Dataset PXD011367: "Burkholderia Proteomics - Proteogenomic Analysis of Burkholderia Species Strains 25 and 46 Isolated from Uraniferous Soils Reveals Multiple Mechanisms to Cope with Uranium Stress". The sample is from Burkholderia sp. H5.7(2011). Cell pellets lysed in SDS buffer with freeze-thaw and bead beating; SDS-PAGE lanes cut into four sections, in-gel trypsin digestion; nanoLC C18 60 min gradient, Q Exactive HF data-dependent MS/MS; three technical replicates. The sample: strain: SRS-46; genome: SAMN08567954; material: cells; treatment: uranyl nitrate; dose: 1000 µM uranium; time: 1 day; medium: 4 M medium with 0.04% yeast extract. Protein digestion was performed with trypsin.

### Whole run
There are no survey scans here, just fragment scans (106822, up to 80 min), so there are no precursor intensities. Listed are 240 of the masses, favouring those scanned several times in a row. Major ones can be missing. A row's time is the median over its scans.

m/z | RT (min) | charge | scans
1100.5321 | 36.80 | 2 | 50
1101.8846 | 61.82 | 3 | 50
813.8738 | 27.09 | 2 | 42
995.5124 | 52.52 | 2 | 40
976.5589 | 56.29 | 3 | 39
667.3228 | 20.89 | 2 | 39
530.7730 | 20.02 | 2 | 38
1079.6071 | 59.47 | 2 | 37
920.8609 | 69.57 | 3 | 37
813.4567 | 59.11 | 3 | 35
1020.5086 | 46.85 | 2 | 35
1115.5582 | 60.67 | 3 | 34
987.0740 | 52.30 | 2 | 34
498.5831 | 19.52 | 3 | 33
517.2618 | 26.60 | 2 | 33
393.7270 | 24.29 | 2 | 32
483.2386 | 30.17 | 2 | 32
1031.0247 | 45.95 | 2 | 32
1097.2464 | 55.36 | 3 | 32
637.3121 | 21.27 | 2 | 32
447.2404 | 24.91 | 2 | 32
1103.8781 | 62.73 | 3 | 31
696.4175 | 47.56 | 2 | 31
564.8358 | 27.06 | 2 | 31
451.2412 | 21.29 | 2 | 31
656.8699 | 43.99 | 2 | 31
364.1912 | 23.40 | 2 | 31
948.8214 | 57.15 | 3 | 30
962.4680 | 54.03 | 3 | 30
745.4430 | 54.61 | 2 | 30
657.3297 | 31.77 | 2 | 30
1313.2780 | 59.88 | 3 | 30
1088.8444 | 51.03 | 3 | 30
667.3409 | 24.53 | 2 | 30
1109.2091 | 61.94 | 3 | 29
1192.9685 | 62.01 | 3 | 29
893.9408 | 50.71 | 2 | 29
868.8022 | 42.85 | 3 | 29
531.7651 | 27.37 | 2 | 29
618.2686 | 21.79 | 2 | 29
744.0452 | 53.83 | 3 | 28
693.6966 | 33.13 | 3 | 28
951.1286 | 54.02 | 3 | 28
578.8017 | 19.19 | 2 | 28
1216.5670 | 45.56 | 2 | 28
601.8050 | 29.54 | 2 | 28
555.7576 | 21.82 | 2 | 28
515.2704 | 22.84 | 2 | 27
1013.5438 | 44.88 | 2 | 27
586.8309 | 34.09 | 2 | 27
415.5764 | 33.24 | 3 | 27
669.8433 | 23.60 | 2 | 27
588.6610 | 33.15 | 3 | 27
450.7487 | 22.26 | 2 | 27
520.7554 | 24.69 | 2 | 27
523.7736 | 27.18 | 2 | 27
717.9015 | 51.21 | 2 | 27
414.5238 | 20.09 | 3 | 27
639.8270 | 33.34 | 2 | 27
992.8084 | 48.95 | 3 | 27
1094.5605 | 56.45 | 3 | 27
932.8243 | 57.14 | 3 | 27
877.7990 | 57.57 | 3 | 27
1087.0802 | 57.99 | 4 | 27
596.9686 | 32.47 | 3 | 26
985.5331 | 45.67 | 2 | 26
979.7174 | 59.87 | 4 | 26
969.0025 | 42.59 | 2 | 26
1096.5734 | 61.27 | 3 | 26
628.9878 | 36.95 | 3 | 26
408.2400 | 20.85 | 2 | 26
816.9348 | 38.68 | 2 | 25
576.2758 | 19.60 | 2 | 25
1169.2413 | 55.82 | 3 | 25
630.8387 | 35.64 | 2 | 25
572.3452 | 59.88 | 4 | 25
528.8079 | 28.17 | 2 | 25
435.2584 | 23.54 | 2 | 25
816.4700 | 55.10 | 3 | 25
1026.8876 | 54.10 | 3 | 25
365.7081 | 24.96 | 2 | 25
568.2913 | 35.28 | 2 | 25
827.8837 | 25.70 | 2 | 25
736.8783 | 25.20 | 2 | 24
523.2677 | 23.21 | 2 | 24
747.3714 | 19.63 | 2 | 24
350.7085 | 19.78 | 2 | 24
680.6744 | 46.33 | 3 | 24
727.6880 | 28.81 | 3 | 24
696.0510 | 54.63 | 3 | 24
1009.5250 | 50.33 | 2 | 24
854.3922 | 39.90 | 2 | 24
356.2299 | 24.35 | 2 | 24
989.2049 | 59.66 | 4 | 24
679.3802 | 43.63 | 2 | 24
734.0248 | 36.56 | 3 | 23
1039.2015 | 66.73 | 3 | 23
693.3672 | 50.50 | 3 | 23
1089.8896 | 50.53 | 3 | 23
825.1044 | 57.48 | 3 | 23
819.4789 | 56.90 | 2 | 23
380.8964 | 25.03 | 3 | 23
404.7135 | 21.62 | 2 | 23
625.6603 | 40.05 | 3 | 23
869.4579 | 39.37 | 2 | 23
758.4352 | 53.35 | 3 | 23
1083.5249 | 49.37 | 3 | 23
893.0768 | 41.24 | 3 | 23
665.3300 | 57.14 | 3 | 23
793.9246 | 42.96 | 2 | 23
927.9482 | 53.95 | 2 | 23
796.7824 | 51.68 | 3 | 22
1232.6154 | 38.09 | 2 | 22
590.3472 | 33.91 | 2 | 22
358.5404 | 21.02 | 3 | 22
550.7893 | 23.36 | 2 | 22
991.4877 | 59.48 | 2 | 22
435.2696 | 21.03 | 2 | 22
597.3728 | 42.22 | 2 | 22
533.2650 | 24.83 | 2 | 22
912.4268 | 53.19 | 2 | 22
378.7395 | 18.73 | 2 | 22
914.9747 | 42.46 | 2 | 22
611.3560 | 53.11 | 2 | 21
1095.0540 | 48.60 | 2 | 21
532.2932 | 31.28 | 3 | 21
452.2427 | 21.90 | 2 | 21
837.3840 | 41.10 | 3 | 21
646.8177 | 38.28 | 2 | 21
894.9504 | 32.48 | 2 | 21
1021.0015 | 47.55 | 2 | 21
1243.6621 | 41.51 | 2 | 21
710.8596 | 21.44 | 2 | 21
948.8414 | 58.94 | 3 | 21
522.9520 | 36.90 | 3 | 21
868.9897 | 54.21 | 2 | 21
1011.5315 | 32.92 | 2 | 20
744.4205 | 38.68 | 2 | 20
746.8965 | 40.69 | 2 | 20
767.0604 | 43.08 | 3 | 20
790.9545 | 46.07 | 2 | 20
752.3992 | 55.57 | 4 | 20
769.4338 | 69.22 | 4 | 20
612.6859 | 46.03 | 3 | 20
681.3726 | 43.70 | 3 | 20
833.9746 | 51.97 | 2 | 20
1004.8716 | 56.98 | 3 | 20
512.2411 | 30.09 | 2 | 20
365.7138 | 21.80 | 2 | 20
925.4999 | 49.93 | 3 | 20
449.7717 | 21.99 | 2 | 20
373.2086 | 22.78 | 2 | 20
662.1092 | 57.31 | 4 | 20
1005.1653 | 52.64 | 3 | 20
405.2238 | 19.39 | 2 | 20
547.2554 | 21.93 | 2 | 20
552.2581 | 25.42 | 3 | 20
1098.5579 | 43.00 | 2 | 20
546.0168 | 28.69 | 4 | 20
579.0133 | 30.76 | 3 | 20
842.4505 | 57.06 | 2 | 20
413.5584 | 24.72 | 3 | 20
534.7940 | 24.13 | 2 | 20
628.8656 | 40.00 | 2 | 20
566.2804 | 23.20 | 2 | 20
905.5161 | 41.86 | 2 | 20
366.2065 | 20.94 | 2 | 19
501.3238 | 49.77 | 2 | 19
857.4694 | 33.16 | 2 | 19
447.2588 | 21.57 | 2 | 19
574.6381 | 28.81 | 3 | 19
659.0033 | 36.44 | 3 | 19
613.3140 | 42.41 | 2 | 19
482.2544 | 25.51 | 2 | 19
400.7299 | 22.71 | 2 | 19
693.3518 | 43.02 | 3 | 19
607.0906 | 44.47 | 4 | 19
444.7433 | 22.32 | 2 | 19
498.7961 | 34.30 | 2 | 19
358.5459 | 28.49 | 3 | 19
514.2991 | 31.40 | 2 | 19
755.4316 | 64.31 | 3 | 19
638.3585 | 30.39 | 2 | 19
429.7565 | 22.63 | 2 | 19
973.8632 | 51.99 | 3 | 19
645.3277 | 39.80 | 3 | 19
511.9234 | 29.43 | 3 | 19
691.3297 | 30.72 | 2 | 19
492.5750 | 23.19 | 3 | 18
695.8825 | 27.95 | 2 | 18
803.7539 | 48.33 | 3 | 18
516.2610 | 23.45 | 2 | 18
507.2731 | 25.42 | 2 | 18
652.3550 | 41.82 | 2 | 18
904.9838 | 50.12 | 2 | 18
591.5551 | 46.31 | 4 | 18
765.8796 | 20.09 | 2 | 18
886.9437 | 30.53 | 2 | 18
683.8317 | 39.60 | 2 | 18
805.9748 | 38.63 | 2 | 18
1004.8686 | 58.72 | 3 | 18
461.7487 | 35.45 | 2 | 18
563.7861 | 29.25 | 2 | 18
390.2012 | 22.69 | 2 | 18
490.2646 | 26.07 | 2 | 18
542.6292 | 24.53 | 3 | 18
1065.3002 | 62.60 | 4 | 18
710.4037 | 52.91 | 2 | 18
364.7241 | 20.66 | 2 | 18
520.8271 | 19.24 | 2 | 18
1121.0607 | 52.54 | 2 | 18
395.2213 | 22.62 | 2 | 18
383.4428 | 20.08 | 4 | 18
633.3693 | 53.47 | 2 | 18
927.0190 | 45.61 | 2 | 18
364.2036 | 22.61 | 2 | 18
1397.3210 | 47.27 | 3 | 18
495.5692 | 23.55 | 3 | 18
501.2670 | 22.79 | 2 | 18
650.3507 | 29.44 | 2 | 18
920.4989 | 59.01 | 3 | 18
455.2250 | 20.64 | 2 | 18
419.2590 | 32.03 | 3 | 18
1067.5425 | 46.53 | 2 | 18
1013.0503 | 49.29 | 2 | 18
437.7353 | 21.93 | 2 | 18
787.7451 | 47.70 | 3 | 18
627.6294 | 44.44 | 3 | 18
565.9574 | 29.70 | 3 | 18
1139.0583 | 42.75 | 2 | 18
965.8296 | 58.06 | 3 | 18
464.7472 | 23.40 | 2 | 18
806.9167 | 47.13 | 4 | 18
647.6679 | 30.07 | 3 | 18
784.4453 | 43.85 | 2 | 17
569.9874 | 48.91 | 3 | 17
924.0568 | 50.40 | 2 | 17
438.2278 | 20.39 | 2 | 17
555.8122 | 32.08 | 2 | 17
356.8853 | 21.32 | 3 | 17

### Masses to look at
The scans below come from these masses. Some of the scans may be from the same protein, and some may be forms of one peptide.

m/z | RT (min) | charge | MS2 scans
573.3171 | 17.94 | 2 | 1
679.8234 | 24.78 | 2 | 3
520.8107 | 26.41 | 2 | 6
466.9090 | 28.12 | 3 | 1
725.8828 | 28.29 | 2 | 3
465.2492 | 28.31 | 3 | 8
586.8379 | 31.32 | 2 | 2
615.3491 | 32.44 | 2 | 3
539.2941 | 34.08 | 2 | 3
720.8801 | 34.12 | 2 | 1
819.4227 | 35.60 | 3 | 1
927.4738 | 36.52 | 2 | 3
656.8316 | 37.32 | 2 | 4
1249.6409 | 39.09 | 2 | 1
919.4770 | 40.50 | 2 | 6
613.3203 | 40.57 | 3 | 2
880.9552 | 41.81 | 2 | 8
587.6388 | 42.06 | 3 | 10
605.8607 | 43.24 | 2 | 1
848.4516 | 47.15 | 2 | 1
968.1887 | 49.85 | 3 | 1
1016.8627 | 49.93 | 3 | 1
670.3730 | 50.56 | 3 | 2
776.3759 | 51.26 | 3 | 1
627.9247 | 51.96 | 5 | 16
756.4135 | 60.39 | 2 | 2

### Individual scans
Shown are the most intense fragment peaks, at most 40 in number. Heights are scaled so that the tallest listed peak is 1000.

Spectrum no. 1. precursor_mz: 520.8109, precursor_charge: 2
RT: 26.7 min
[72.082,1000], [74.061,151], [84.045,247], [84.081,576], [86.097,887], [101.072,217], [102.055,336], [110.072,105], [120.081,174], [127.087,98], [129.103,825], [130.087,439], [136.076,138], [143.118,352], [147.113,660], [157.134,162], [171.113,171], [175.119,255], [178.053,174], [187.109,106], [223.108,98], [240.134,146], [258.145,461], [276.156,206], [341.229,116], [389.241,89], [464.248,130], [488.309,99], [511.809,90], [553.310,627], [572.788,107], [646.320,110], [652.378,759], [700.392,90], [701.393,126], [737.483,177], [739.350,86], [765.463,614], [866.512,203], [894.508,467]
Explained peaks: y1 (147.113), y2 (276.156), y3 (389.241), y4 (488.309), y6 (700.392), b3 (341.229), b5 (553.310), b6 (652.378), b7 (765.463), b8 (894.508), y1-H2O (129.103), y1-NH3 (130.087), y2-H2O (258.145), a2 (157.134), a8 (866.512), parent-H2O 2+ (511.809), imm(V) (72.082), imm(E-H2O) (84.045), imm(K-NH3) (84.081), imm(L/I) (86.097), imm(E) (102.055)
Sequences that fit:
* AIRPDVLEK (firm, 99%)
Source protein: 3-ketoacyl-ACP reductase (C5615_35465, A0A2S8I2H5, Burkholderia cepacia)

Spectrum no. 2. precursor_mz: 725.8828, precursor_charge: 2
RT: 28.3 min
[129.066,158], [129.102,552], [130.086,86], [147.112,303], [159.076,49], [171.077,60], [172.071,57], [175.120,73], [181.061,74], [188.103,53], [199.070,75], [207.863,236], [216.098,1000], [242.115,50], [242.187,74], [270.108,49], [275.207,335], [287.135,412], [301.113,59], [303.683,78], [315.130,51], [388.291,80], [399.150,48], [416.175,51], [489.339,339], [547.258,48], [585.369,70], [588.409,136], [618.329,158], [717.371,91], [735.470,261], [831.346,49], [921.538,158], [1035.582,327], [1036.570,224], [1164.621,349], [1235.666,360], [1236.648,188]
Explained peaks: y1 (147.112), y2 (275.207), y3 (388.291), y4 (489.339), y5 (588.409), y6 (735.470), y7 (921.538), y8 (1035.582), y9 (1164.621), y10 (1235.666), y10 2+ (618.329), b2 (216.098), b3 (287.135), b4 (416.175), y1-H2O (129.102), y1-NH3 (130.086), b2-NH3 (199.070), b3-NH3 (270.108), b4-NH3 (399.150), a2 (188.103), parent-NH3 2+ (717.371), int. IK (242.187), int. NE(cam) (301.113), int. NAE (315.130)
Sequences that fit:
* TNAENE(cam)FVTIKK (good, 90%)
Source protein: Keratin, type II cytoskeletal 1 (KRT1, P04264, Homo sapiens) (or a close relative), a common contaminant

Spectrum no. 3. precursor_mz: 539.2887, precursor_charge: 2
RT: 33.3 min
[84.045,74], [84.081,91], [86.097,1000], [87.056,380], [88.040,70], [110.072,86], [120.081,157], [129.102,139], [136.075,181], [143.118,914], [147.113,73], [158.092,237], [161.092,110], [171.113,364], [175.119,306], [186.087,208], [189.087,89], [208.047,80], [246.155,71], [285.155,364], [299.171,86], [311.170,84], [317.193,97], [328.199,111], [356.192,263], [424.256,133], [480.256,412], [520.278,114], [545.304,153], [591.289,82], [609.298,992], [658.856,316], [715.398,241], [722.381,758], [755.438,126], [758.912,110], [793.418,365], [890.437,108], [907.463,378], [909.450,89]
Explained peaks: y1 (175.119), y2 (246.155), y3 (317.193), y4 (480.256), y5 (609.298), y6 (722.381), y7 (793.418), y8 (907.463), b2 (171.113), b3 (285.155), b4 (356.192), y1-NH3 (158.092), y5-H2O (591.289), y8-NH3 (890.437), a2 (143.118), a4 (328.199), int. NA (186.087), int. LNA (299.171), imm(E-H2O) (84.045), imm(L/I) (86.097), imm(N) (87.056), imm(Y) (136.075)
Sequences that fit:
* GLNAIEYAAR (firm, 99%)
Source protein: Acetylornithine deacetylase (WT26_13440, A0A1B4PSR0, Burkholderia cepacia)

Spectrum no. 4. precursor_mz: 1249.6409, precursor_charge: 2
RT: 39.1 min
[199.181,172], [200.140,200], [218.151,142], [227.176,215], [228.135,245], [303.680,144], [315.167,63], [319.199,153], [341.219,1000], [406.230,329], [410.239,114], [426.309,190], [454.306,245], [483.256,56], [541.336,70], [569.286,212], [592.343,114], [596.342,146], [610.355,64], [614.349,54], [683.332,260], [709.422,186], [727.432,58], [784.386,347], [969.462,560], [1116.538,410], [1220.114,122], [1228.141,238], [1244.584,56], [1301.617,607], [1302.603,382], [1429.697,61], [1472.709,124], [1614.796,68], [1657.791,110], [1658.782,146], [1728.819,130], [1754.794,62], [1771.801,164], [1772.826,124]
Explained peaks: y2 (218.151), y3 (319.199), y4 (406.230), y5 (569.286), y6 (683.332), y7 (784.386), y9 (969.462), y10 (1116.538), y11 (1244.584), y12 (1301.617), y13 (1472.709), y15 (1657.791), y16 (1771.801), b2 (227.176), b3 (341.219), b4 (454.306), b5 (541.336), b7 (727.432), y2-H2O (200.140), y16-NH3 (1754.794), b6-H2O (610.355), b7-H2O (709.422), a2 (199.181), a4 (426.309), int. IN (228.135), int. NIS (315.167), y15 iso1 (1658.782)
Sequences that fit:
* IINISSVNGQK(carb)GQFGQTNYSTAK (good, 90%)
Source protein: 3-ketoacyl-ACP reductase (C5615_35465, A0A2S8I2H5, Burkholderia cepacia)

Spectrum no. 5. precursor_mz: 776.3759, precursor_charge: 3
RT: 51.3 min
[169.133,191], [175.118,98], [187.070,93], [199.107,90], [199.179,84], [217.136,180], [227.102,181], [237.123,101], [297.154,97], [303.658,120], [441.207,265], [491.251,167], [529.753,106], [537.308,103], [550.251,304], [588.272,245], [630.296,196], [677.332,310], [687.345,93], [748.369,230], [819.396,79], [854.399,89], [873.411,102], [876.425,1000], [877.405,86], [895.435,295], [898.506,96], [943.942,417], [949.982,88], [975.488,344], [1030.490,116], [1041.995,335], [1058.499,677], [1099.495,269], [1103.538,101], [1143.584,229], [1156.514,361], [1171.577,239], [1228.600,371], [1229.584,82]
Explained peaks: y4 (441.207), y5 (588.272), y6 (687.345), y8 (873.411), y10 (1099.495), y10 2+ (550.251), y11 (1156.514), b2 (187.070), b5 (630.296), b8 (895.435), b9 (1058.499), b9 2+ (529.753), b10 (1171.577), b11 (1228.600), b17 2+ (943.942), a10 (1143.584), int. PE-CO (199.107), int. PE (227.102)
Sequences that fit:
* DATWRPPAYLGPEDAVFHGID (firm, 99%)
Source protein: a variant or close relative of Aspartate carbamoyltransferase (C5615_27600, A0A2S8IH05, Burkholderia cepacia)

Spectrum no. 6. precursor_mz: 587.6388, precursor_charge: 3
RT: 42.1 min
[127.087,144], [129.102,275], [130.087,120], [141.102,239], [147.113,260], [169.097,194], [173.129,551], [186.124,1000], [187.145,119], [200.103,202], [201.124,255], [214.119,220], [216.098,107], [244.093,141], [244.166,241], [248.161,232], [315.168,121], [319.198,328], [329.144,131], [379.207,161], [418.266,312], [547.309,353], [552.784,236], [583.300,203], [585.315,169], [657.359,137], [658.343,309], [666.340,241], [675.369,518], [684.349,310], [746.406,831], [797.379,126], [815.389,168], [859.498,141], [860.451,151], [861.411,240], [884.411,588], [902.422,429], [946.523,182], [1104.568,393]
Explained peaks: y1 (147.113), y2 (248.161), y3 (319.198), y4 (418.266), y5 (547.309), y6 (675.369), y7 (746.406), y8 (859.498), y9 (946.523), b4 (379.207), b6 (583.300), b7 (684.349), b8 (815.389), b9 (902.422), y1-H2O (129.102), y1-NH3 (130.087), y4-NH3 2+ (201.124), y6-H2O (657.359), y6-NH3 (658.343), b7-H2O (666.340), b8-H2O (797.379), b9-H2O (884.411), int. AQ (200.103), int. AQE (329.144)
Sequences that fit:
* AGIHGFTMSLAQEVATK (firm, 99%)
Source protein: 3-ketoacyl-ACP reductase (C5615_35465, A0A2S8I2H5, Burkholderia cepacia)

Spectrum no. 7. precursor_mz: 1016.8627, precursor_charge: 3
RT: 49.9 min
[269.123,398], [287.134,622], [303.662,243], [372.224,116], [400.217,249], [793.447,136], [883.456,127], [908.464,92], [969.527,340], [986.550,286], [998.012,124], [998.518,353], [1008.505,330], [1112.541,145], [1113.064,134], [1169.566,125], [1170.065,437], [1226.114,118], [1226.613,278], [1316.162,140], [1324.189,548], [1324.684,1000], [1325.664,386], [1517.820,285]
Explained peaks: y6 (793.447), y7 (908.464), y13 (1517.820), y18 2+ (998.012), y21 2+ (1112.541), y22 2+ (1169.566), y23 2+ (1226.114), y25 2+ (1324.189), b3 (287.134), b4 (400.217), b26 2+ (1316.162), y15-H2O 2+ (883.456), b3-H2O (269.123), a4 (372.224), y18 2+ iso1 (998.518), y22 2+ iso1 (1170.065), y23 2+ iso1 (1226.613), y25 2+ iso1 (1324.684)
Sequences that fit:
* ATNLPVINGGDGPGEHPSQALLDLYTIQR selected as M+2 (fair, 70%)
* ATNLPVIN(deam)GGDGPGEHPSQALLDLYTIQR selected as M+1 (speculative, 20%)
Source protein: Aspartate carbamoyltransferase (C5615_27600, A0A2S8IH05, Burkholderia cepacia)

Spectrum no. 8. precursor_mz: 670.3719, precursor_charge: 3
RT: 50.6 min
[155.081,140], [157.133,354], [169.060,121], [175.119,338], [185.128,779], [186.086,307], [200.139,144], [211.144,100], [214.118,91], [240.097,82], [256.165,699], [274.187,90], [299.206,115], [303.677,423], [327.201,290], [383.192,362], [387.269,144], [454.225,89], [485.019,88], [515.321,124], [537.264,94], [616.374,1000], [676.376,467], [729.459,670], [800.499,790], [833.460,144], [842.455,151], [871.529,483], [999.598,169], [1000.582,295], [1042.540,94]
Explained peaks: y1 (175.119), y2 (274.187), y3 (387.269), y4 (515.321), y5 (616.374), y6 (729.459), y7 (800.499), y8 (871.529), y9 (999.598), b2 (185.128), b3 (256.165), b4 (327.201), a2 (157.133), a4 (299.206), int. PG (155.081), int. AAA (214.118), int. PGLD (383.192), int. PGLDA (454.225)
Sequences that fit:
* IAAAPGLDATEQAAITQLVR (firm, 99%)
Source protein: Acetylornithine deacetylase (WT26_13440, A0A1B4PSR0, Burkholderia cepacia)

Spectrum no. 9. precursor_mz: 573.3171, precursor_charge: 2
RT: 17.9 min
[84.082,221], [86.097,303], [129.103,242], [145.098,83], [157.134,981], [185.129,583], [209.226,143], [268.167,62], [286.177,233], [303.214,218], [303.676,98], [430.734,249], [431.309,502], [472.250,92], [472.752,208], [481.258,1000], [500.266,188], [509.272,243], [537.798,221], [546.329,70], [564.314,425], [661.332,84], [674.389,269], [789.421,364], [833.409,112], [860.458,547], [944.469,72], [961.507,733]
Explained peaks: y2 (303.214), y3 (431.309), y5 (674.389), y6 (789.421), y7 (860.458), y7 2+ (430.734), y8 (961.507), y8 2+ (481.258), y9 2+ (537.798), b2 (185.129), b3 (286.177), b9 2+ (500.266), y1-H2O (129.103), y8-NH3 (944.469), y8-H2O 2+ (472.250), b3-H2O (268.167), a2 (157.134), parent-H2O 2+ (564.314), imm(K-NH3) (84.082), imm(L/I) (86.097)
Sequences that fit:
* ALTADQDKRK (firm, 99%)
Source protein: Acetylornithine deacetylase (WT26_13440, A0A1B4PSR0, Burkholderia cepacia)

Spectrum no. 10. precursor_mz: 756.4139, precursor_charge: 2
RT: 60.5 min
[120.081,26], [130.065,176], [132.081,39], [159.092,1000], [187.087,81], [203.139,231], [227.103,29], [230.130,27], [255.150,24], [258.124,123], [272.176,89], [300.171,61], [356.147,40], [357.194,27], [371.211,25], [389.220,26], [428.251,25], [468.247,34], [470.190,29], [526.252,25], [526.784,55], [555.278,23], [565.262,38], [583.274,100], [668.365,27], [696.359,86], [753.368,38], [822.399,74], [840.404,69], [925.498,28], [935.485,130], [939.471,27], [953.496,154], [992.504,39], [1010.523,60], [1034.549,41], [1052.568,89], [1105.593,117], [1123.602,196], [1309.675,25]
Explained peaks: y2 (203.139), y3 (389.220), b6 (583.274), b7 (696.359), b9 (840.404), b10 (953.496), b11 (1052.568), b12 (1123.602), b13 (1309.675), y3-H2O (371.211), b6-H2O (565.262), b9-H2O (822.399), b10-H2O (935.485), b11-H2O (1034.549), b12-H2O (1105.593), a6 (555.278), a7 (668.365), a10 (925.498), int. PE (227.103), int. AW-CO (230.130), int. AW (258.124), int. WL-CO (272.176), int. WL (300.171), int. PEE (356.147), int. VAW (357.194), int. PEEIG (526.252), imm(W) (159.092)
Sequences that fit:
* LGGPEEIGSIVAWLA (firm, 99%)
Source protein: 3-ketoacyl-ACP reductase (C5615_35465, A0A2S8I2H5, Burkholderia cepacia)

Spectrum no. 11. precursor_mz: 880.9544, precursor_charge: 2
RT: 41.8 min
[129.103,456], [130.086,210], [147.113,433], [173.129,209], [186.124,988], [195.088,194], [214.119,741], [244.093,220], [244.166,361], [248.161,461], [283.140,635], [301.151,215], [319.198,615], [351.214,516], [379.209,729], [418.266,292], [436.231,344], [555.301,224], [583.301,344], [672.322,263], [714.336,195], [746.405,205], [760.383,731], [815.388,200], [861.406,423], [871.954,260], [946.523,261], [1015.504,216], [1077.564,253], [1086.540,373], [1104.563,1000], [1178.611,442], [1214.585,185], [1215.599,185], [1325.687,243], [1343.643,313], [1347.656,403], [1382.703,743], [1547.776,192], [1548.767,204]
The same neutral mass as scan 6, in a different charge state and at about the same time. Recurring here: that scan's b6, b8, y1, y2, y3, y4, y7 and y9.
Explained peaks: y1 (147.113), y2 (248.161), y3 (319.198), y4 (418.266), y7 (746.405), y9 (946.523), y10 (1077.564), y11 (1178.611), y12 (1325.687), y13 (1382.703), y14 2+ (760.383), b4 (379.209), b5 (436.231), b6 (583.301), b8 (815.388), b10 (1015.504), b11 (1086.540), b13 (1343.643), b13 2+ (672.322), y1-H2O (129.103), y1-NH3 (130.086), a4 (351.214), a6 (555.301), parent-H2O 2+ (871.954), int. HG (195.088)
Sequences that fit:
* AGIHGFTMSLAQEVATK (firm, 99%)
Source protein: 3-ketoacyl-ACP reductase (C5615_35465, A0A2S8I2H5, Burkholderia cepacia)

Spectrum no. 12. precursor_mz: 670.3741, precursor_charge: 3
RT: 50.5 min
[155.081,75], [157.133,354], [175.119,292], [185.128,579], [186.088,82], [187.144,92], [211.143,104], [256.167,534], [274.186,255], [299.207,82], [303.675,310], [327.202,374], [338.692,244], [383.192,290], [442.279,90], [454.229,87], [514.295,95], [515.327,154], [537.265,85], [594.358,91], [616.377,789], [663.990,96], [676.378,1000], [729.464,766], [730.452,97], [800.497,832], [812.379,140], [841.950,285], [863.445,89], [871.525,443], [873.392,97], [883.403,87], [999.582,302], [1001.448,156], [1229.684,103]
Same precursor as scan 8 and at about the same time. The peaks in common include scan 8's y1, y2, y4, y5, y6, y7, y8 and y9.
Explained peaks: y1 (175.119), y2 (274.186), y4 (515.327), y5 (616.377), y6 (729.464), y7 (800.497), y8 (871.525), y9 (999.582), y11 (1229.684), y16 2+ (841.950), b2 (185.128), b3 (256.167), b4 (327.202), b7 (594.358), a2 (157.133), a4 (299.207), int. PG (155.081), int. PGLD (383.192), int. PGLDA (454.229)
Sequences that fit:
* IAAAPGLDATEQAAITQLVR (firm, 99%)
Source protein: Acetylornithine deacetylase (WT26_13440, A0A1B4PSR0, Burkholderia cepacia)

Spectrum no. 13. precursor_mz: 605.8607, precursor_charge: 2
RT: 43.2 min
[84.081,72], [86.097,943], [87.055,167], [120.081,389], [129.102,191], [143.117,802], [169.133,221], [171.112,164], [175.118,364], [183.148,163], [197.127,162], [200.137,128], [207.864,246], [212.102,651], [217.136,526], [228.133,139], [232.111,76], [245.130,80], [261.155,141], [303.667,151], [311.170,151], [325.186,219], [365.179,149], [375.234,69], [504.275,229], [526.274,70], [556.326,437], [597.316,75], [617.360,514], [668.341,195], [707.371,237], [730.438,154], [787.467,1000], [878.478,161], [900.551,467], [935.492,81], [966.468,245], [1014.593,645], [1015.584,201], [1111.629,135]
Explained peaks: y1 (175.118), y3 (375.234), y4 (504.275), y5 (617.360), y6 (730.438), y7 (787.467), y8 (900.551), y9 (1014.593), y10 (1111.629), y10 2+ (556.326), b2 (197.127), b3 (311.170), a2 (169.133), int. LG-CO (143.117), int. LG (171.112), int. NL-CO (200.137), int. PN (212.102), int. NL (228.133), int. PNL (325.186), imm(L/I) (86.097), imm(N) (87.055)
Sequences that fit:
* VPNLGLIETVR (firm, 99%)
Source protein: Acetylornithine deacetylase (WT26_13440, A0A1B4PSR0, Burkholderia cepacia)

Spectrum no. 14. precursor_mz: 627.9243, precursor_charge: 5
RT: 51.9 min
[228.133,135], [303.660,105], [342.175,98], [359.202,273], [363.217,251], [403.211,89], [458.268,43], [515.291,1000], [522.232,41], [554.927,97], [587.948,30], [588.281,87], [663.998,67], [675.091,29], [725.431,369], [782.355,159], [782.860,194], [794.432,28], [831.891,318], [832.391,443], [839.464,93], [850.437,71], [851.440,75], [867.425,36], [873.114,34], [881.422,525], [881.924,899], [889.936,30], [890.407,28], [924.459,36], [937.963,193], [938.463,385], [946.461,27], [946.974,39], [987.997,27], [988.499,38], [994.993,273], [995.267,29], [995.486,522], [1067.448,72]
Explained peaks: no assignments
Sequences that fit: no peptide assigned

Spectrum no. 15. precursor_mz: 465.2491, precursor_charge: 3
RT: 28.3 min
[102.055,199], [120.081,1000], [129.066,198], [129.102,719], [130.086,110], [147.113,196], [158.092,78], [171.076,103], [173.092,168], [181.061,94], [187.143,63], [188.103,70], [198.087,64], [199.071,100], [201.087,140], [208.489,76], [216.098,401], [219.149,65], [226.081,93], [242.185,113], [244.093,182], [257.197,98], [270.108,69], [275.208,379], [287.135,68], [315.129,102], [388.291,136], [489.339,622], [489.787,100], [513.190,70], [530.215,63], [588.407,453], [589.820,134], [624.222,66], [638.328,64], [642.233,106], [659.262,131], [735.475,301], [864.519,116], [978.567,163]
Against scan 2, this peptide measures about 57.03 Da lighter. Recurring here: that scan's b2, b3, y1, y2, y3, y4, y5 and y6. Moved by the same mass, divided by the ion's charge: that scan's y7 to 864.519, y8 to 978.567, y10 2+ to 589.820.
Explained peaks: y1 (147.113), y2 (275.208), y3 (388.291), y4 (489.339), y5 (588.407), y6 (735.475), y7 (864.519), y8 (978.567), y8 2+ (489.787), y10 2+ (589.820), b2 (216.098), b3 (287.135), b5 (530.215), b6 (659.262), y1-H2O (129.102), y1-NH3 (130.086), y2-H2O (257.197), y11-NH3 2+ (638.328), b2-H2O (198.087), b2-NH3 (199.071), b3-NH3 (270.108), b5-NH3 (513.190), b6-NH3 (642.233), a2 (188.103), int. AE-CO (173.092), int. AE (201.087), int. EN-H2O (226.081), int. IK (242.185), int. EN (244.093), int. NAE (315.129), imm(E) (102.055), imm(F) (120.081)
Sequences that fit:
* TNAENEFVTIKK (firm, 99%)
Source protein: Keratin, type II cytoskeletal 1 (KRT1, P04264, Homo sapiens) (or a close relative), a common contaminant

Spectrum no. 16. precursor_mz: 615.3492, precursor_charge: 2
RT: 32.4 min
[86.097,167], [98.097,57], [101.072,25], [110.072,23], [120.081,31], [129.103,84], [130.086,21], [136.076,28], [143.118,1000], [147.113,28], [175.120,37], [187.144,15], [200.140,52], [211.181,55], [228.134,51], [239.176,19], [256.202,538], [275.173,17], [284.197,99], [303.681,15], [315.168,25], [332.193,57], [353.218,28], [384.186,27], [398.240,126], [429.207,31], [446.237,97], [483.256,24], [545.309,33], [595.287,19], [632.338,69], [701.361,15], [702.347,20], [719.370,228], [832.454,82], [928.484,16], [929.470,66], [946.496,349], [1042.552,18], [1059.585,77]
Explained peaks: y1 (147.113), y2 (275.173), y3 (332.193), y4 (446.237), y5 (545.309), y6 (632.338), y7 (719.370), y8 (832.454), y9 (946.496), y10 (1059.585), b2 (284.197), b3 (398.240), y1-H2O (129.103), y1-NH3 (130.086), y3-NH3 (315.168), y4-NH3 (429.207), y7-H2O (701.361), y7-NH3 (702.347), y9-H2O (928.484), y9-NH3 (929.470), y10-NH3 (1042.552), a1 (143.118), a2 (256.202), int. IN-CO (200.140), int. IN (228.134), imm(L/I) (86.097), imm(Q) (101.072)
Sequences that fit:
* (cam)-IINISSVNGQK (good, 85%)
Source protein: 3-ketoacyl-ACP reductase (C5615_35465, A0A2S8I2H5, Burkholderia cepacia)

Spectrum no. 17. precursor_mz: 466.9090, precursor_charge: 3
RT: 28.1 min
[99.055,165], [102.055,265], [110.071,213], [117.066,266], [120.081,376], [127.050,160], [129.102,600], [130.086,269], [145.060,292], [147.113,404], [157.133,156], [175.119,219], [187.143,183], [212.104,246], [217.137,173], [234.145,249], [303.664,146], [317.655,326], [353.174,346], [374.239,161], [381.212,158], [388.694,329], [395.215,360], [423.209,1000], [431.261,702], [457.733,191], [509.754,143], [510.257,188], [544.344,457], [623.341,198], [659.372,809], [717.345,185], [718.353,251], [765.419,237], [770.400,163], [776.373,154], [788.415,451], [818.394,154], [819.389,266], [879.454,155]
Explained peaks: y1 (147.113), y2 (234.145), y3 (381.212), y4 (510.257), y5 (623.341), y7 (765.419), y8 (879.454), b3 (423.209), b5 2+ (317.655), b6 2+ (353.174), b7 (776.373), b7 2+ (388.694), b9 2+ (509.754), y1-H2O (129.102), y1-NH3 (130.086), y5-NH3 2+ (303.664), a3 (395.215), int. PN (212.104), imm(E) (102.055), imm(H) (110.071), imm(F) (120.081)
Sequences that fit:
* REHPNAAIEFSK (firm, 99%)
Source protein: Acetylornithine deacetylase (WT26_13440, A0A1B4PSR0, Burkholderia cepacia)

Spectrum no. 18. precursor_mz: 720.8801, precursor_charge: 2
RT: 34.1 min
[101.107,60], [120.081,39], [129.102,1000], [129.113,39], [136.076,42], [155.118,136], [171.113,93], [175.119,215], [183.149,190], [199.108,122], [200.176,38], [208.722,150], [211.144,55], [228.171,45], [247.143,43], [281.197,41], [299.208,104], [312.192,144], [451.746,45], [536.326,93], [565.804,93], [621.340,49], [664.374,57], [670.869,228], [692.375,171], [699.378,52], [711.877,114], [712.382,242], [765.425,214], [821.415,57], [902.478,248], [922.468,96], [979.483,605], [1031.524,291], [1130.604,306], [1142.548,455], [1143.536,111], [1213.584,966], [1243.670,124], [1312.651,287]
Explained peaks: y1 (175.119), y5 (621.340), y6 (692.375), y7 (821.415), y8 (922.468), y9 (979.483), y10 (1142.548), y11 (1213.584), y12 (1312.651), b2 (228.171), b3 (299.208), b2-NH3 (211.144), b3-H2O (281.197), a1 (101.107), a2 (200.176), parent-H2O 2+ (711.877), int. VA (171.113), imm(F) (120.081), imm(R) (129.113), imm(Y) (136.076)
Sequences that fit:
* KVAYGTEAGLFER (firm, 99%)
Source protein: Acetylornithine deacetylase (WT26_13440, A0A1B4PSR0, Burkholderia cepacia)
Likely co-fragmented peptide: TPIVEHTQLFTR [z=2] - b2 (199.108), b3 (312.192), y5 (664.374), y6 (765.425), y7 (902.478), y8 (1031.524)

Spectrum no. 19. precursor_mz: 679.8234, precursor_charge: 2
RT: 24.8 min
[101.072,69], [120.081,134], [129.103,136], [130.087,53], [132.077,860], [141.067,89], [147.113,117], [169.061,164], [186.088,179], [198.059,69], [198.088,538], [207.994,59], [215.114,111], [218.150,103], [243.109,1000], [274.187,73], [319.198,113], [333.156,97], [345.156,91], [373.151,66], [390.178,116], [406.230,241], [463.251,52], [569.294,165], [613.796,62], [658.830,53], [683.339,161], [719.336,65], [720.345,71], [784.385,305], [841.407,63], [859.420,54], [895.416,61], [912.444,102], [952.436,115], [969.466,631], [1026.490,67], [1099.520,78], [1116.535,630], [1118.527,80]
Compared with scan 4, the neutral mass is about 1139.63 Da lighter. The peaks in common include scan 4's y2, y3, y4, y5, y6, y7, y9 and y10.
Explained peaks: y1 (147.113), y2 (218.150), y3 (319.198), y4 (406.230), y5 (569.294), y6 (683.339), y7 (784.385), y8 (912.444), y9 (969.466), y10 (1116.535), b2 (243.109), b3 (390.178), y1-H2O (129.103), y1-NH3 (130.087), y8-NH3 (895.416), y9-NH3 (952.436), y11-H2O 2+ (613.796), b3-NH3 (373.151), a2 (215.114), int. GQ (186.088), int. QFG (333.156), imm(Q) (101.072), imm(F) (120.081)
Sequences that fit:
* (cam)-GQFGQTNYSTAK (fair, 65%)
Source protein: 3-ketoacyl-ACP reductase (C5615_35465, A0A2S8I2H5, Burkholderia cepacia), if the peptide is right

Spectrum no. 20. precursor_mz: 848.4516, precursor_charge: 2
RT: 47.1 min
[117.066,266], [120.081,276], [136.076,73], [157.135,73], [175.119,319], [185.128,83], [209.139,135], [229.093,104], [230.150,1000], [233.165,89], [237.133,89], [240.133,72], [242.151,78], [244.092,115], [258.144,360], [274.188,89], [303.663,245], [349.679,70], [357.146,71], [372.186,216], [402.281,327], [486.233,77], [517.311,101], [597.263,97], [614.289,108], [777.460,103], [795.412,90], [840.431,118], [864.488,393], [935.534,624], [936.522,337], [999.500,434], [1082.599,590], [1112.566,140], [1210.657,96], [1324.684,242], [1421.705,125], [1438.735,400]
Explained peaks: y1 (175.119), y2 (274.188), y3 (402.281), y4 (517.311), y6 (777.460), y7 (864.488), y8 (935.534), y9 (1082.599), y10 (1210.657), y11 (1324.684), y12 (1438.735), b2 (258.144), b3 (372.186), b4 (486.233), b5 (614.289), y12-NH3 (1421.705), b2-H2O (240.133), b5-NH3 (597.263), a1 (117.066), a2 (230.150), int. NN (229.093), imm(F) (120.081)
Sequences that fit:
* (cam)-SLNNQFASFIDKVR (tentative, 60%)
Source protein: Keratin, type II cytoskeletal 1 (KRT1, P04264, Homo sapiens) (or a close relative), a common contaminant, if the peptide is right

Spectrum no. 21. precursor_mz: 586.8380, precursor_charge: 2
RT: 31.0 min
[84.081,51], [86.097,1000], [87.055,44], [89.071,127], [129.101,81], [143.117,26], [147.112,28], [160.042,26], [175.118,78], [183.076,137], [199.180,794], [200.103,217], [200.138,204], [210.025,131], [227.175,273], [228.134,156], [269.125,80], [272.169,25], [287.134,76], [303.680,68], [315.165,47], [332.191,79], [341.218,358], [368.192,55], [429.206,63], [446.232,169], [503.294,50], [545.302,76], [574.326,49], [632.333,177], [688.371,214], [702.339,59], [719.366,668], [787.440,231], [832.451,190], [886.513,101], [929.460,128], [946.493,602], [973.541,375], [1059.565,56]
Compared with scan 16, this peptide measures about 57.02 Da lighter. Shared peaks include that scan's y3, y4, y5, y6, y7, y8, y9 and y10. Moved by the same mass: that scan's b2 to 227.175, b3 to 341.218.
Explained peaks: y1 (147.112), y3 (332.191), y4 (446.232), y5 (545.302), y6 (632.333), y7 (719.366), y8 (832.451), y9 (946.493), y10 (1059.565), b2 (227.175), b3 (341.218), y1-H2O (129.101), y3-NH3 (315.165), y4-NH3 (429.206), y7-NH3 (702.339), y9-NH3 (929.460), a2 (199.180), int. IN-CO (200.138), int. IN (228.134), imm(K-NH3) (84.081), imm(L/I) (86.097), imm(N) (87.055)
Sequences that fit:
* IINISSVNGQK (firm, 99%)
Source protein: 3-ketoacyl-ACP reductase (C5615_35465, A0A2S8I2H5, Burkholderia cepacia)

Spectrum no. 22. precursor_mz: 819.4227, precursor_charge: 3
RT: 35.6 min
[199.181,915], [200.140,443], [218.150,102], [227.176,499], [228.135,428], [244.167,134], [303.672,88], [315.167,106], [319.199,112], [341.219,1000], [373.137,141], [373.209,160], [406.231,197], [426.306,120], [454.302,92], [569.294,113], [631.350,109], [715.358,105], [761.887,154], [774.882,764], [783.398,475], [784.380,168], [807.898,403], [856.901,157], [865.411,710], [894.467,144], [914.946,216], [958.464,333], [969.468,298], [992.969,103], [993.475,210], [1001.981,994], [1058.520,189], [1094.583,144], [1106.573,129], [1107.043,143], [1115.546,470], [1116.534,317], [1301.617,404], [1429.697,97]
Compared with scan 4, this peptide measures about 42.02 Da lighter. Shared peaks include scan 4's y2, y3, y4, y5, y7, y9, y10 and y12.
Explained peaks: y2 (218.150), y3 (319.199), y4 (406.231), y5 (569.294), y7 (784.380), y9 (969.468), y10 (1116.534), y12 (1301.617), y13 (1429.697), y13 2+ (715.358), y15 2+ (807.898), y16 2+ (865.411), y17 2+ (914.946), y18 2+ (958.464), y19 2+ (1001.981), y20 2+ (1058.520), y21 2+ (1115.546), b2 (227.176), b3 (341.219), b4 (454.302), y2-H2O (200.140), y16-NH3 2+ (856.901), y19-H2O 2+ (992.969), y19-NH3 2+ (993.475), a2 (199.181), a4 (426.306), int. IN (228.135), int. NIS (315.167)
Sequences that fit:
* IINISSVN(deam)GQKGQFGQTNYSTAK (firm, 99%)
Source protein: 3-ketoacyl-ACP reductase (C5615_35465, A0A2S8I2H5, Burkholderia cepacia)

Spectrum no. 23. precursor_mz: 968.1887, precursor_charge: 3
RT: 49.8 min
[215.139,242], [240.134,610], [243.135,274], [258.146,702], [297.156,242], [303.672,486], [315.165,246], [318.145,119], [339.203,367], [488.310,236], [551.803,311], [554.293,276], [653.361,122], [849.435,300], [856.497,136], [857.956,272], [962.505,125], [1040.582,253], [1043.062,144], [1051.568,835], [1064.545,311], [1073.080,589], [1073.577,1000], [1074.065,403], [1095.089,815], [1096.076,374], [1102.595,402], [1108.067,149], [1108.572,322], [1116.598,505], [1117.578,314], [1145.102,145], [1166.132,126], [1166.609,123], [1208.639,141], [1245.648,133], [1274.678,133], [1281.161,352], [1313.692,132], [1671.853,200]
Explained peaks: y4 (488.310), y7 (856.497), y15 2+ (857.956), y19 2+ (1073.080), y20 2+ (1116.598), y21 2+ (1166.132), b3 (258.146), b13 (1245.648), y20-NH3 2+ (1108.067), b3-H2O (240.134), b4-H2O (339.203), b6-H2O (554.293), b7-H2O (653.361), parent-NH3 3+ (962.505), int. TVN-H2O (297.156), int. TVN (315.165), int. PGY (318.145), y19 2+ iso1 (1073.577), y20-NH3 2+ iso1 (1108.572)
Sequences that fit:
* GVTVNTVSPGYIGTDMVK(carb)AIRPDVLEK (speculative, 30%)
Source protein: 3-ketoacyl-ACP reductase (C5615_35465, A0A2S8I2H5, Burkholderia cepacia), if the peptide is right

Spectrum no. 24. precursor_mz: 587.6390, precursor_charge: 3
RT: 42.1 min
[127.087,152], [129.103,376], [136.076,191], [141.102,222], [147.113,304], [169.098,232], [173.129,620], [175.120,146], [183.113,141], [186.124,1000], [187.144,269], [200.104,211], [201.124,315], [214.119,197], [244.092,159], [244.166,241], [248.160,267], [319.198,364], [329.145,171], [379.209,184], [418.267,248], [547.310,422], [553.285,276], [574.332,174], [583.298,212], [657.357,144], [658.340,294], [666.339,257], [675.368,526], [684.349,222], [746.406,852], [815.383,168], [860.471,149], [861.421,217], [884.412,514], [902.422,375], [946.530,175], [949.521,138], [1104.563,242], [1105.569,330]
Same precursor as scan 6 and at about the same time. The peaks in common include that scan's y1, y2, y3, y4, y5, y6, y7 and y9.
Explained peaks: y1 (147.113), y2 (248.160), y3 (319.198), y4 (418.267), y5 (547.310), y6 (675.368), y7 (746.406), y9 (946.530), b4 (379.209), b6 (583.298), b7 (684.349), b8 (815.383), b9 (902.422), y1-H2O (129.103), y4-NH3 2+ (201.124), y6-H2O (657.357), y6-NH3 (658.340), b7-H2O (666.339), b9-H2O (884.412), int. AQ (200.104), int. AQE (329.145)
Sequences that fit:
* AGIHGFTMSLAQEVATK (firm, 99%)
Source protein: 3-ketoacyl-ACP reductase (C5615_35465, A0A2S8I2H5, Burkholderia cepacia)

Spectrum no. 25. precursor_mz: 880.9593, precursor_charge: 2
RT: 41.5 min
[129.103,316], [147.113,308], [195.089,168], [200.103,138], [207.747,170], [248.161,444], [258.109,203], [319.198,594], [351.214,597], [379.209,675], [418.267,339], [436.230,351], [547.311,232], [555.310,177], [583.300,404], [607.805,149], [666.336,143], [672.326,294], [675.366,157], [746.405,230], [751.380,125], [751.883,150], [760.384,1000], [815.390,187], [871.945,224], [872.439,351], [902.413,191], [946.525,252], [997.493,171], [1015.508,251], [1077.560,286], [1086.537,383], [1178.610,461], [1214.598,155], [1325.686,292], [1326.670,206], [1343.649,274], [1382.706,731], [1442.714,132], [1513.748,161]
Same neutral mass as scan 24, in a different charge state. The peaks in common include scan 24's y1, y2, y3, y4, y5, y6, y7 and y9.
Explained peaks: y1 (147.113), y2 (248.161), y3 (319.198), y4 (418.267), y5 (547.311), y6 (675.366), y7 (746.405), y9 (946.525), y10 (1077.560), y11 (1178.610), y12 (1325.686), y13 (1382.706), y14 2+ (760.384), b4 (379.209), b5 (436.230), b6 (583.300), b8 (815.390), b9 (902.413), b10 (1015.508), b11 (1086.537), b12 (1214.598), b12 2+ (607.805), b13 (1343.649), b13 2+ (672.326), b14 (1442.714), b15 (1513.748), y1-H2O (129.103), y14-H2O 2+ (751.380), b7-H2O (666.336), b10-H2O (997.493), a4 (351.214), parent-H2O 2+ (871.945), parent-NH3 2+ (872.439), int. HG (195.089), int. AQ (200.103), int. QE (258.109), y14-H2O 2+ iso1 (751.883)
Sequences that fit:
* AGIHGFTMSLAQEVATK (firm, 99%)
Source protein: 3-ketoacyl-ACP reductase (C5615_35465, A0A2S8I2H5, Burkholderia cepacia)

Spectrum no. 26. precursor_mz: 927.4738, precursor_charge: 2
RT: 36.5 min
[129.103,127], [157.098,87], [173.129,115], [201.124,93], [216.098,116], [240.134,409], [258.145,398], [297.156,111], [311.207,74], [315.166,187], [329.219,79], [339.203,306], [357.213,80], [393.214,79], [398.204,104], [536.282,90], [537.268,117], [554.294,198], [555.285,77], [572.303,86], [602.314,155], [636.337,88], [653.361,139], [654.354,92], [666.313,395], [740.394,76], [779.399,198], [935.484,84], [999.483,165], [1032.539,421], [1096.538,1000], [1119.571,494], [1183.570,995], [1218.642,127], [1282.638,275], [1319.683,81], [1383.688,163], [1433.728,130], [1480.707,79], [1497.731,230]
Explained peaks: y3 (393.214), y6 (666.313), y7 (779.399), y9 (999.483), y10 (1096.538), y11 (1183.570), y12 (1282.638), y13 (1383.688), y14 (1497.731), b2 (157.098), b3 (258.145), b4 (357.213), b6 (572.303), y6-CH4SO (602.314), y9-CH4SO (935.484), y10-CH4SO (1032.539), y11-CH4SO (1119.571), y12-CH4SO (1218.642), y13-CH4SO (1319.683), y14-CH4SO (1433.728), y14-NH3 (1480.707), b3-H2O (240.134), b4-H2O (339.203), b6-H2O (554.294), b7-H2O (653.361), b8-H2O (740.394), a2 (129.103), a4 (329.219), int. VT-CO (173.129), int. VT (201.124), int. NT (216.098), int. TVN-H2O (297.156), int. TVN (315.166)
Sequences that fit:
* GVTVNTVSPGYIGTDM(ox)VK (firm, 99%)
Source protein: 3-ketoacyl-ACP reductase (C5615_35465, A0A2S8I2H5, Burkholderia cepacia)

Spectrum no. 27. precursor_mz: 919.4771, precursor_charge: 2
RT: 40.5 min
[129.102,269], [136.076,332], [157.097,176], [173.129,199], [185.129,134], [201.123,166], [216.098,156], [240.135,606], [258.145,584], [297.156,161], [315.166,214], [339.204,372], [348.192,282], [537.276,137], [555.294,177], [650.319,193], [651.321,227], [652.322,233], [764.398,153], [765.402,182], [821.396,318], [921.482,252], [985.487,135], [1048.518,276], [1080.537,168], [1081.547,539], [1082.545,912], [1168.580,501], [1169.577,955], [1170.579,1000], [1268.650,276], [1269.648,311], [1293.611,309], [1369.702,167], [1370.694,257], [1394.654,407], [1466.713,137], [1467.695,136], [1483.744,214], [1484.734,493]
Relative to scan 26, the neutral mass is about 15.99 Da lighter. Recurring here: that scan's b2 and b3. Shifted by that mass: scan 26's y6 to 650.319, y10 to 1080.537.
Explained peaks: y6 (650.319), y10 (1080.537), b2 (157.097), b3 (258.145), b3-H2O (240.135), b4-H2O (339.204), a2 (129.102), int. TVN-H2O (297.156), int. TVN (315.166), imm(Y) (136.076)
Sequences that fit:
* GVTVNTVSPGYIGTDMVK (tentative, 60%)
Source protein: 3-ketoacyl-ACP reductase (C5615_35465, A0A2S8I2H5, Burkholderia cepacia), if the peptide is right

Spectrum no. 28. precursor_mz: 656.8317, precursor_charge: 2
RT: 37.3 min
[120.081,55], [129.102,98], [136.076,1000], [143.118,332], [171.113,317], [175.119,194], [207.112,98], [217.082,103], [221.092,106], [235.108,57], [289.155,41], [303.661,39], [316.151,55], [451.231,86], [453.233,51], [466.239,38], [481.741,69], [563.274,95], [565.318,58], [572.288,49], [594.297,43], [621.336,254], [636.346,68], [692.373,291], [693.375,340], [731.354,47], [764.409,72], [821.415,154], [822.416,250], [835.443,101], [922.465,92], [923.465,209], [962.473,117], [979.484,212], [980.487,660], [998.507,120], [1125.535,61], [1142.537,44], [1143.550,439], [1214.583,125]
Compared with scan 18, this peptide measures about 128.10 Da lighter. The peaks in common include that scan's y1, y5, y6, y7, y8 and y9. Moved by the same mass: scan 18's b3 to 171.113 (b2 here).
Explained peaks: y1 (175.119), y3 (451.231), y5 (621.336), y6 (692.373), y7 (821.415), y8 (922.465), y9 (979.484), b2 (171.113), a2 (143.118), int. AY-CO (207.112), int. YG (221.092), int. AY (235.108), imm(F) (120.081), imm(Y) (136.076)
Sequences that fit:
* VAYGTEAGLFER (firm, 99%)
Source protein: Acetylornithine deacetylase (WT26_13440, A0A1B4PSR0, Burkholderia cepacia)

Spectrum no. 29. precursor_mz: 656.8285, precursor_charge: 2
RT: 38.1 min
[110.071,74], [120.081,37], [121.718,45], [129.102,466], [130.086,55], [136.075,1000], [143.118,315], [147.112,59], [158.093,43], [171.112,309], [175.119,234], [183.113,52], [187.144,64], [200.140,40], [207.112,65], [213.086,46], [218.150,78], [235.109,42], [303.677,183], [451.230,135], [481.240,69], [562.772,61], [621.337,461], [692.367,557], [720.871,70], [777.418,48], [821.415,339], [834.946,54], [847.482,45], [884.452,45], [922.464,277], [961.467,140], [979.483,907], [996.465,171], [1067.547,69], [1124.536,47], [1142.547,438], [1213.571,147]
The same precursor as scan 28. Shared peaks include that scan's b2, y1, y3, y5, y6, y7, y8 and y9.
Explained peaks: y1 (175.119), y3 (451.230), y5 (621.337), y6 (692.367), y7 (821.415), y8 (922.464), y9 (979.483), y10 (1142.547), b2 (171.112), y1-NH3 (158.093), y9-H2O (961.467), y9-H2O 2+ (481.240), y10-H2O (1124.536), y10-H2O 2+ (562.772), a2 (143.118), int. AY-CO (207.112), int. AY (235.109), imm(F) (120.081), imm(Y) (136.075)
Sequences that fit:
* VAYGTEAGLFER (firm, 99%)
Source protein: Acetylornithine deacetylase (WT26_13440, A0A1B4PSR0, Burkholderia cepacia)

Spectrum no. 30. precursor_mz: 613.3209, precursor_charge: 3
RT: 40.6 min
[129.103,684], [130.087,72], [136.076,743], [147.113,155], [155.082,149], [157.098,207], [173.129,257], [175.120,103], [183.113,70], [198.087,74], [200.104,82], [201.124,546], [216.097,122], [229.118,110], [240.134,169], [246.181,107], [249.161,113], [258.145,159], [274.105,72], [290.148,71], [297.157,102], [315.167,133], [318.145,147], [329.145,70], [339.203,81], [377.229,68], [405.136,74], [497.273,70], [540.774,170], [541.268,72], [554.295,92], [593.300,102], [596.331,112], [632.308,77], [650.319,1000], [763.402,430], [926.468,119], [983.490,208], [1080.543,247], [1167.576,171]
Against scan 26, this peptide measures about 15.99 Da lighter. Recurring here: scan 26's b2 and b3. Moved by the same mass: that scan's y6 to 650.319, y7 to 763.402, y9 to 983.490, y10 to 1080.543, y11 to 1167.576.
Explained peaks: y1 (147.113), y2 (246.181), y5 (593.300), y5 2+ (297.157), y6 (650.319), y7 (763.402), y8 (926.468), y9 (983.490), y10 (1080.543), y10 2+ (540.774), y11 (1167.576), b2 (157.098), b3 (258.145), y1-NH3 (130.087), y6-H2O (632.308), b3-H2O (240.134), b4-H2O (339.203), b6-H2O (554.295), a2 (129.103), int. PG (155.082), int. VT-CO (173.129), int. VT-H2O (183.113), int. NT-H2O (198.087), int. VT (201.124), int. NT (216.097), int. GTD (274.105), int. TVN (315.167), int. PGY (318.145), imm(Y) (136.076)
Sequences that fit:
* GVTVNTVSPGYIGTDMVK (firm, 99%)
Source protein: 3-ketoacyl-ACP reductase (C5615_35465, A0A2S8I2H5, Burkholderia cepacia)

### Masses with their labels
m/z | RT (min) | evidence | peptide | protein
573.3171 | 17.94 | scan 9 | ALTADQDKRK | Acetylornithine deacetylase (A0A1B4PSR0)
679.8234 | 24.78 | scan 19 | (cam)-GQFGQTNYSTAK (uncertain) | 3-ketoacyl-ACP reductase (A0A2S8I2H5), if the peptide is right
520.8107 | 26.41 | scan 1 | AIRPDVLEK | 3-ketoacyl-ACP reductase (A0A2S8I2H5)
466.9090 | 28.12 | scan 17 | REHPNAAIEFSK | Acetylornithine deacetylase (A0A1B4PSR0)
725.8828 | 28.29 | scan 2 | TNAENE(cam)FVTIKK | KRT1 of Homo sapiens (or a close relative), a contaminant
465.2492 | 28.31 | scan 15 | TNAENEFVTIKK | KRT1 of Homo sapiens (or a close relative), a contaminant
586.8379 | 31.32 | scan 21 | IINISSVNGQK | 3-ketoacyl-ACP reductase (A0A2S8I2H5)
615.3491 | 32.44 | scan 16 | (cam)-IINISSVNGQK | 3-ketoacyl-ACP reductase (A0A2S8I2H5)
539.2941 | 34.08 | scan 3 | GLNAIEYAAR | Acetylornithine deacetylase (A0A1B4PSR0)
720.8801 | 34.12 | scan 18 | KVAYGTEAGLFER | Acetylornithine deacetylase (A0A1B4PSR0)
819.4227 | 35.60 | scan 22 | IINISSVN(deam)GQKGQFGQTNYSTAK | 3-ketoacyl-ACP reductase (A0A2S8I2H5)
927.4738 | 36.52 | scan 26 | GVTVNTVSPGYIGTDM(ox)VK | 3-ketoacyl-ACP reductase (A0A2S8I2H5)
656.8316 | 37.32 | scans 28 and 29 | VAYGTEAGLFER | Acetylornithine deacetylase (A0A1B4PSR0)
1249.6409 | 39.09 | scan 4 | IINISSVNGQK(carb)GQFGQTNYSTAK | 3-ketoacyl-ACP reductase (A0A2S8I2H5)
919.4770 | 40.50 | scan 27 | GVTVNTVSPGYIGTDMVK (uncertain) | 3-ketoacyl-ACP reductase (A0A2S8I2H5), if the peptide is right
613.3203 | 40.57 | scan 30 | GVTVNTVSPGYIGTDMVK | 3-ketoacyl-ACP reductase (A0A2S8I2H5)
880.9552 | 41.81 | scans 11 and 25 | AGIHGFTMSLAQEVATK | 3-ketoacyl-ACP reductase (A0A2S8I2H5)
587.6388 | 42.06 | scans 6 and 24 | AGIHGFTMSLAQEVATK | 3-ketoacyl-ACP reductase (A0A2S8I2H5)
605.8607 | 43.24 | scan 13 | VPNLGLIETVR | Acetylornithine deacetylase (A0A1B4PSR0)
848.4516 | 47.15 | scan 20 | (cam)-SLNNQFASFIDKVR (uncertain) | KRT1 of Homo sapiens (or a close relative), a contaminant, if the peptide is right
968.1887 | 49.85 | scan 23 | GVTVNTVSPGYIGTDMVK(carb)AIRPDVLEK (only a guess) | 3-ketoacyl-ACP reductase (A0A2S8I2H5), if the peptide is right
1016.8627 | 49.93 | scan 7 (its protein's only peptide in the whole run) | ATNLPVINGGDGPGEHPSQALLDLYTIQR selected as M+2 (uncertain) | Aspartate carbamoyltransferase (A0A2S8IH05) (rests on one peptide)
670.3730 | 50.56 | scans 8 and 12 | IAAAPGLDATEQAAITQLVR | Acetylornithine deacetylase (A0A1B4PSR0)
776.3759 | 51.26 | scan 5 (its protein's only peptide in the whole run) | DATWRPPAYLGPEDAVFHGID | a variant or close relative of Aspartate carbamoyltransferase (A0A2S8IH05) (rests on one peptide)
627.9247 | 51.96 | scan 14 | unassigned | -
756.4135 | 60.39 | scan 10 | LGGPEEIGSIVAWLA | 3-ketoacyl-ACP reductase (A0A2S8I2H5)

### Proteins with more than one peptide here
- Scans 1, 4, 6, 10, 11, 16, 21, 22, 24, 25, 26 and 30: 6 peptides of 3-ketoacyl-ACP reductase (C5615_35465, A0A2S8I2H5, Burkholderia cepacia). These scans cover residues 135-201 and 211-225 of its 246 residues. Scans 19, 23 and 27 may belong here too.
- Scans 3, 8, 9, 12, 13, 17, 18, 28 and 29: 7 peptides of Acetylornithine deacetylase (WT26_13440, A0A1B4PSR0, Burkholderia cepacia). These scans cover residues 40-50, 218-227 and 309-362 of its 409 residues.
- Scans 5 and 7: 2 peptides of Aspartate carbamoyltransferase (C5615_27600, A0A2S8IH05, Burkholderia cepacia) or of its close relatives.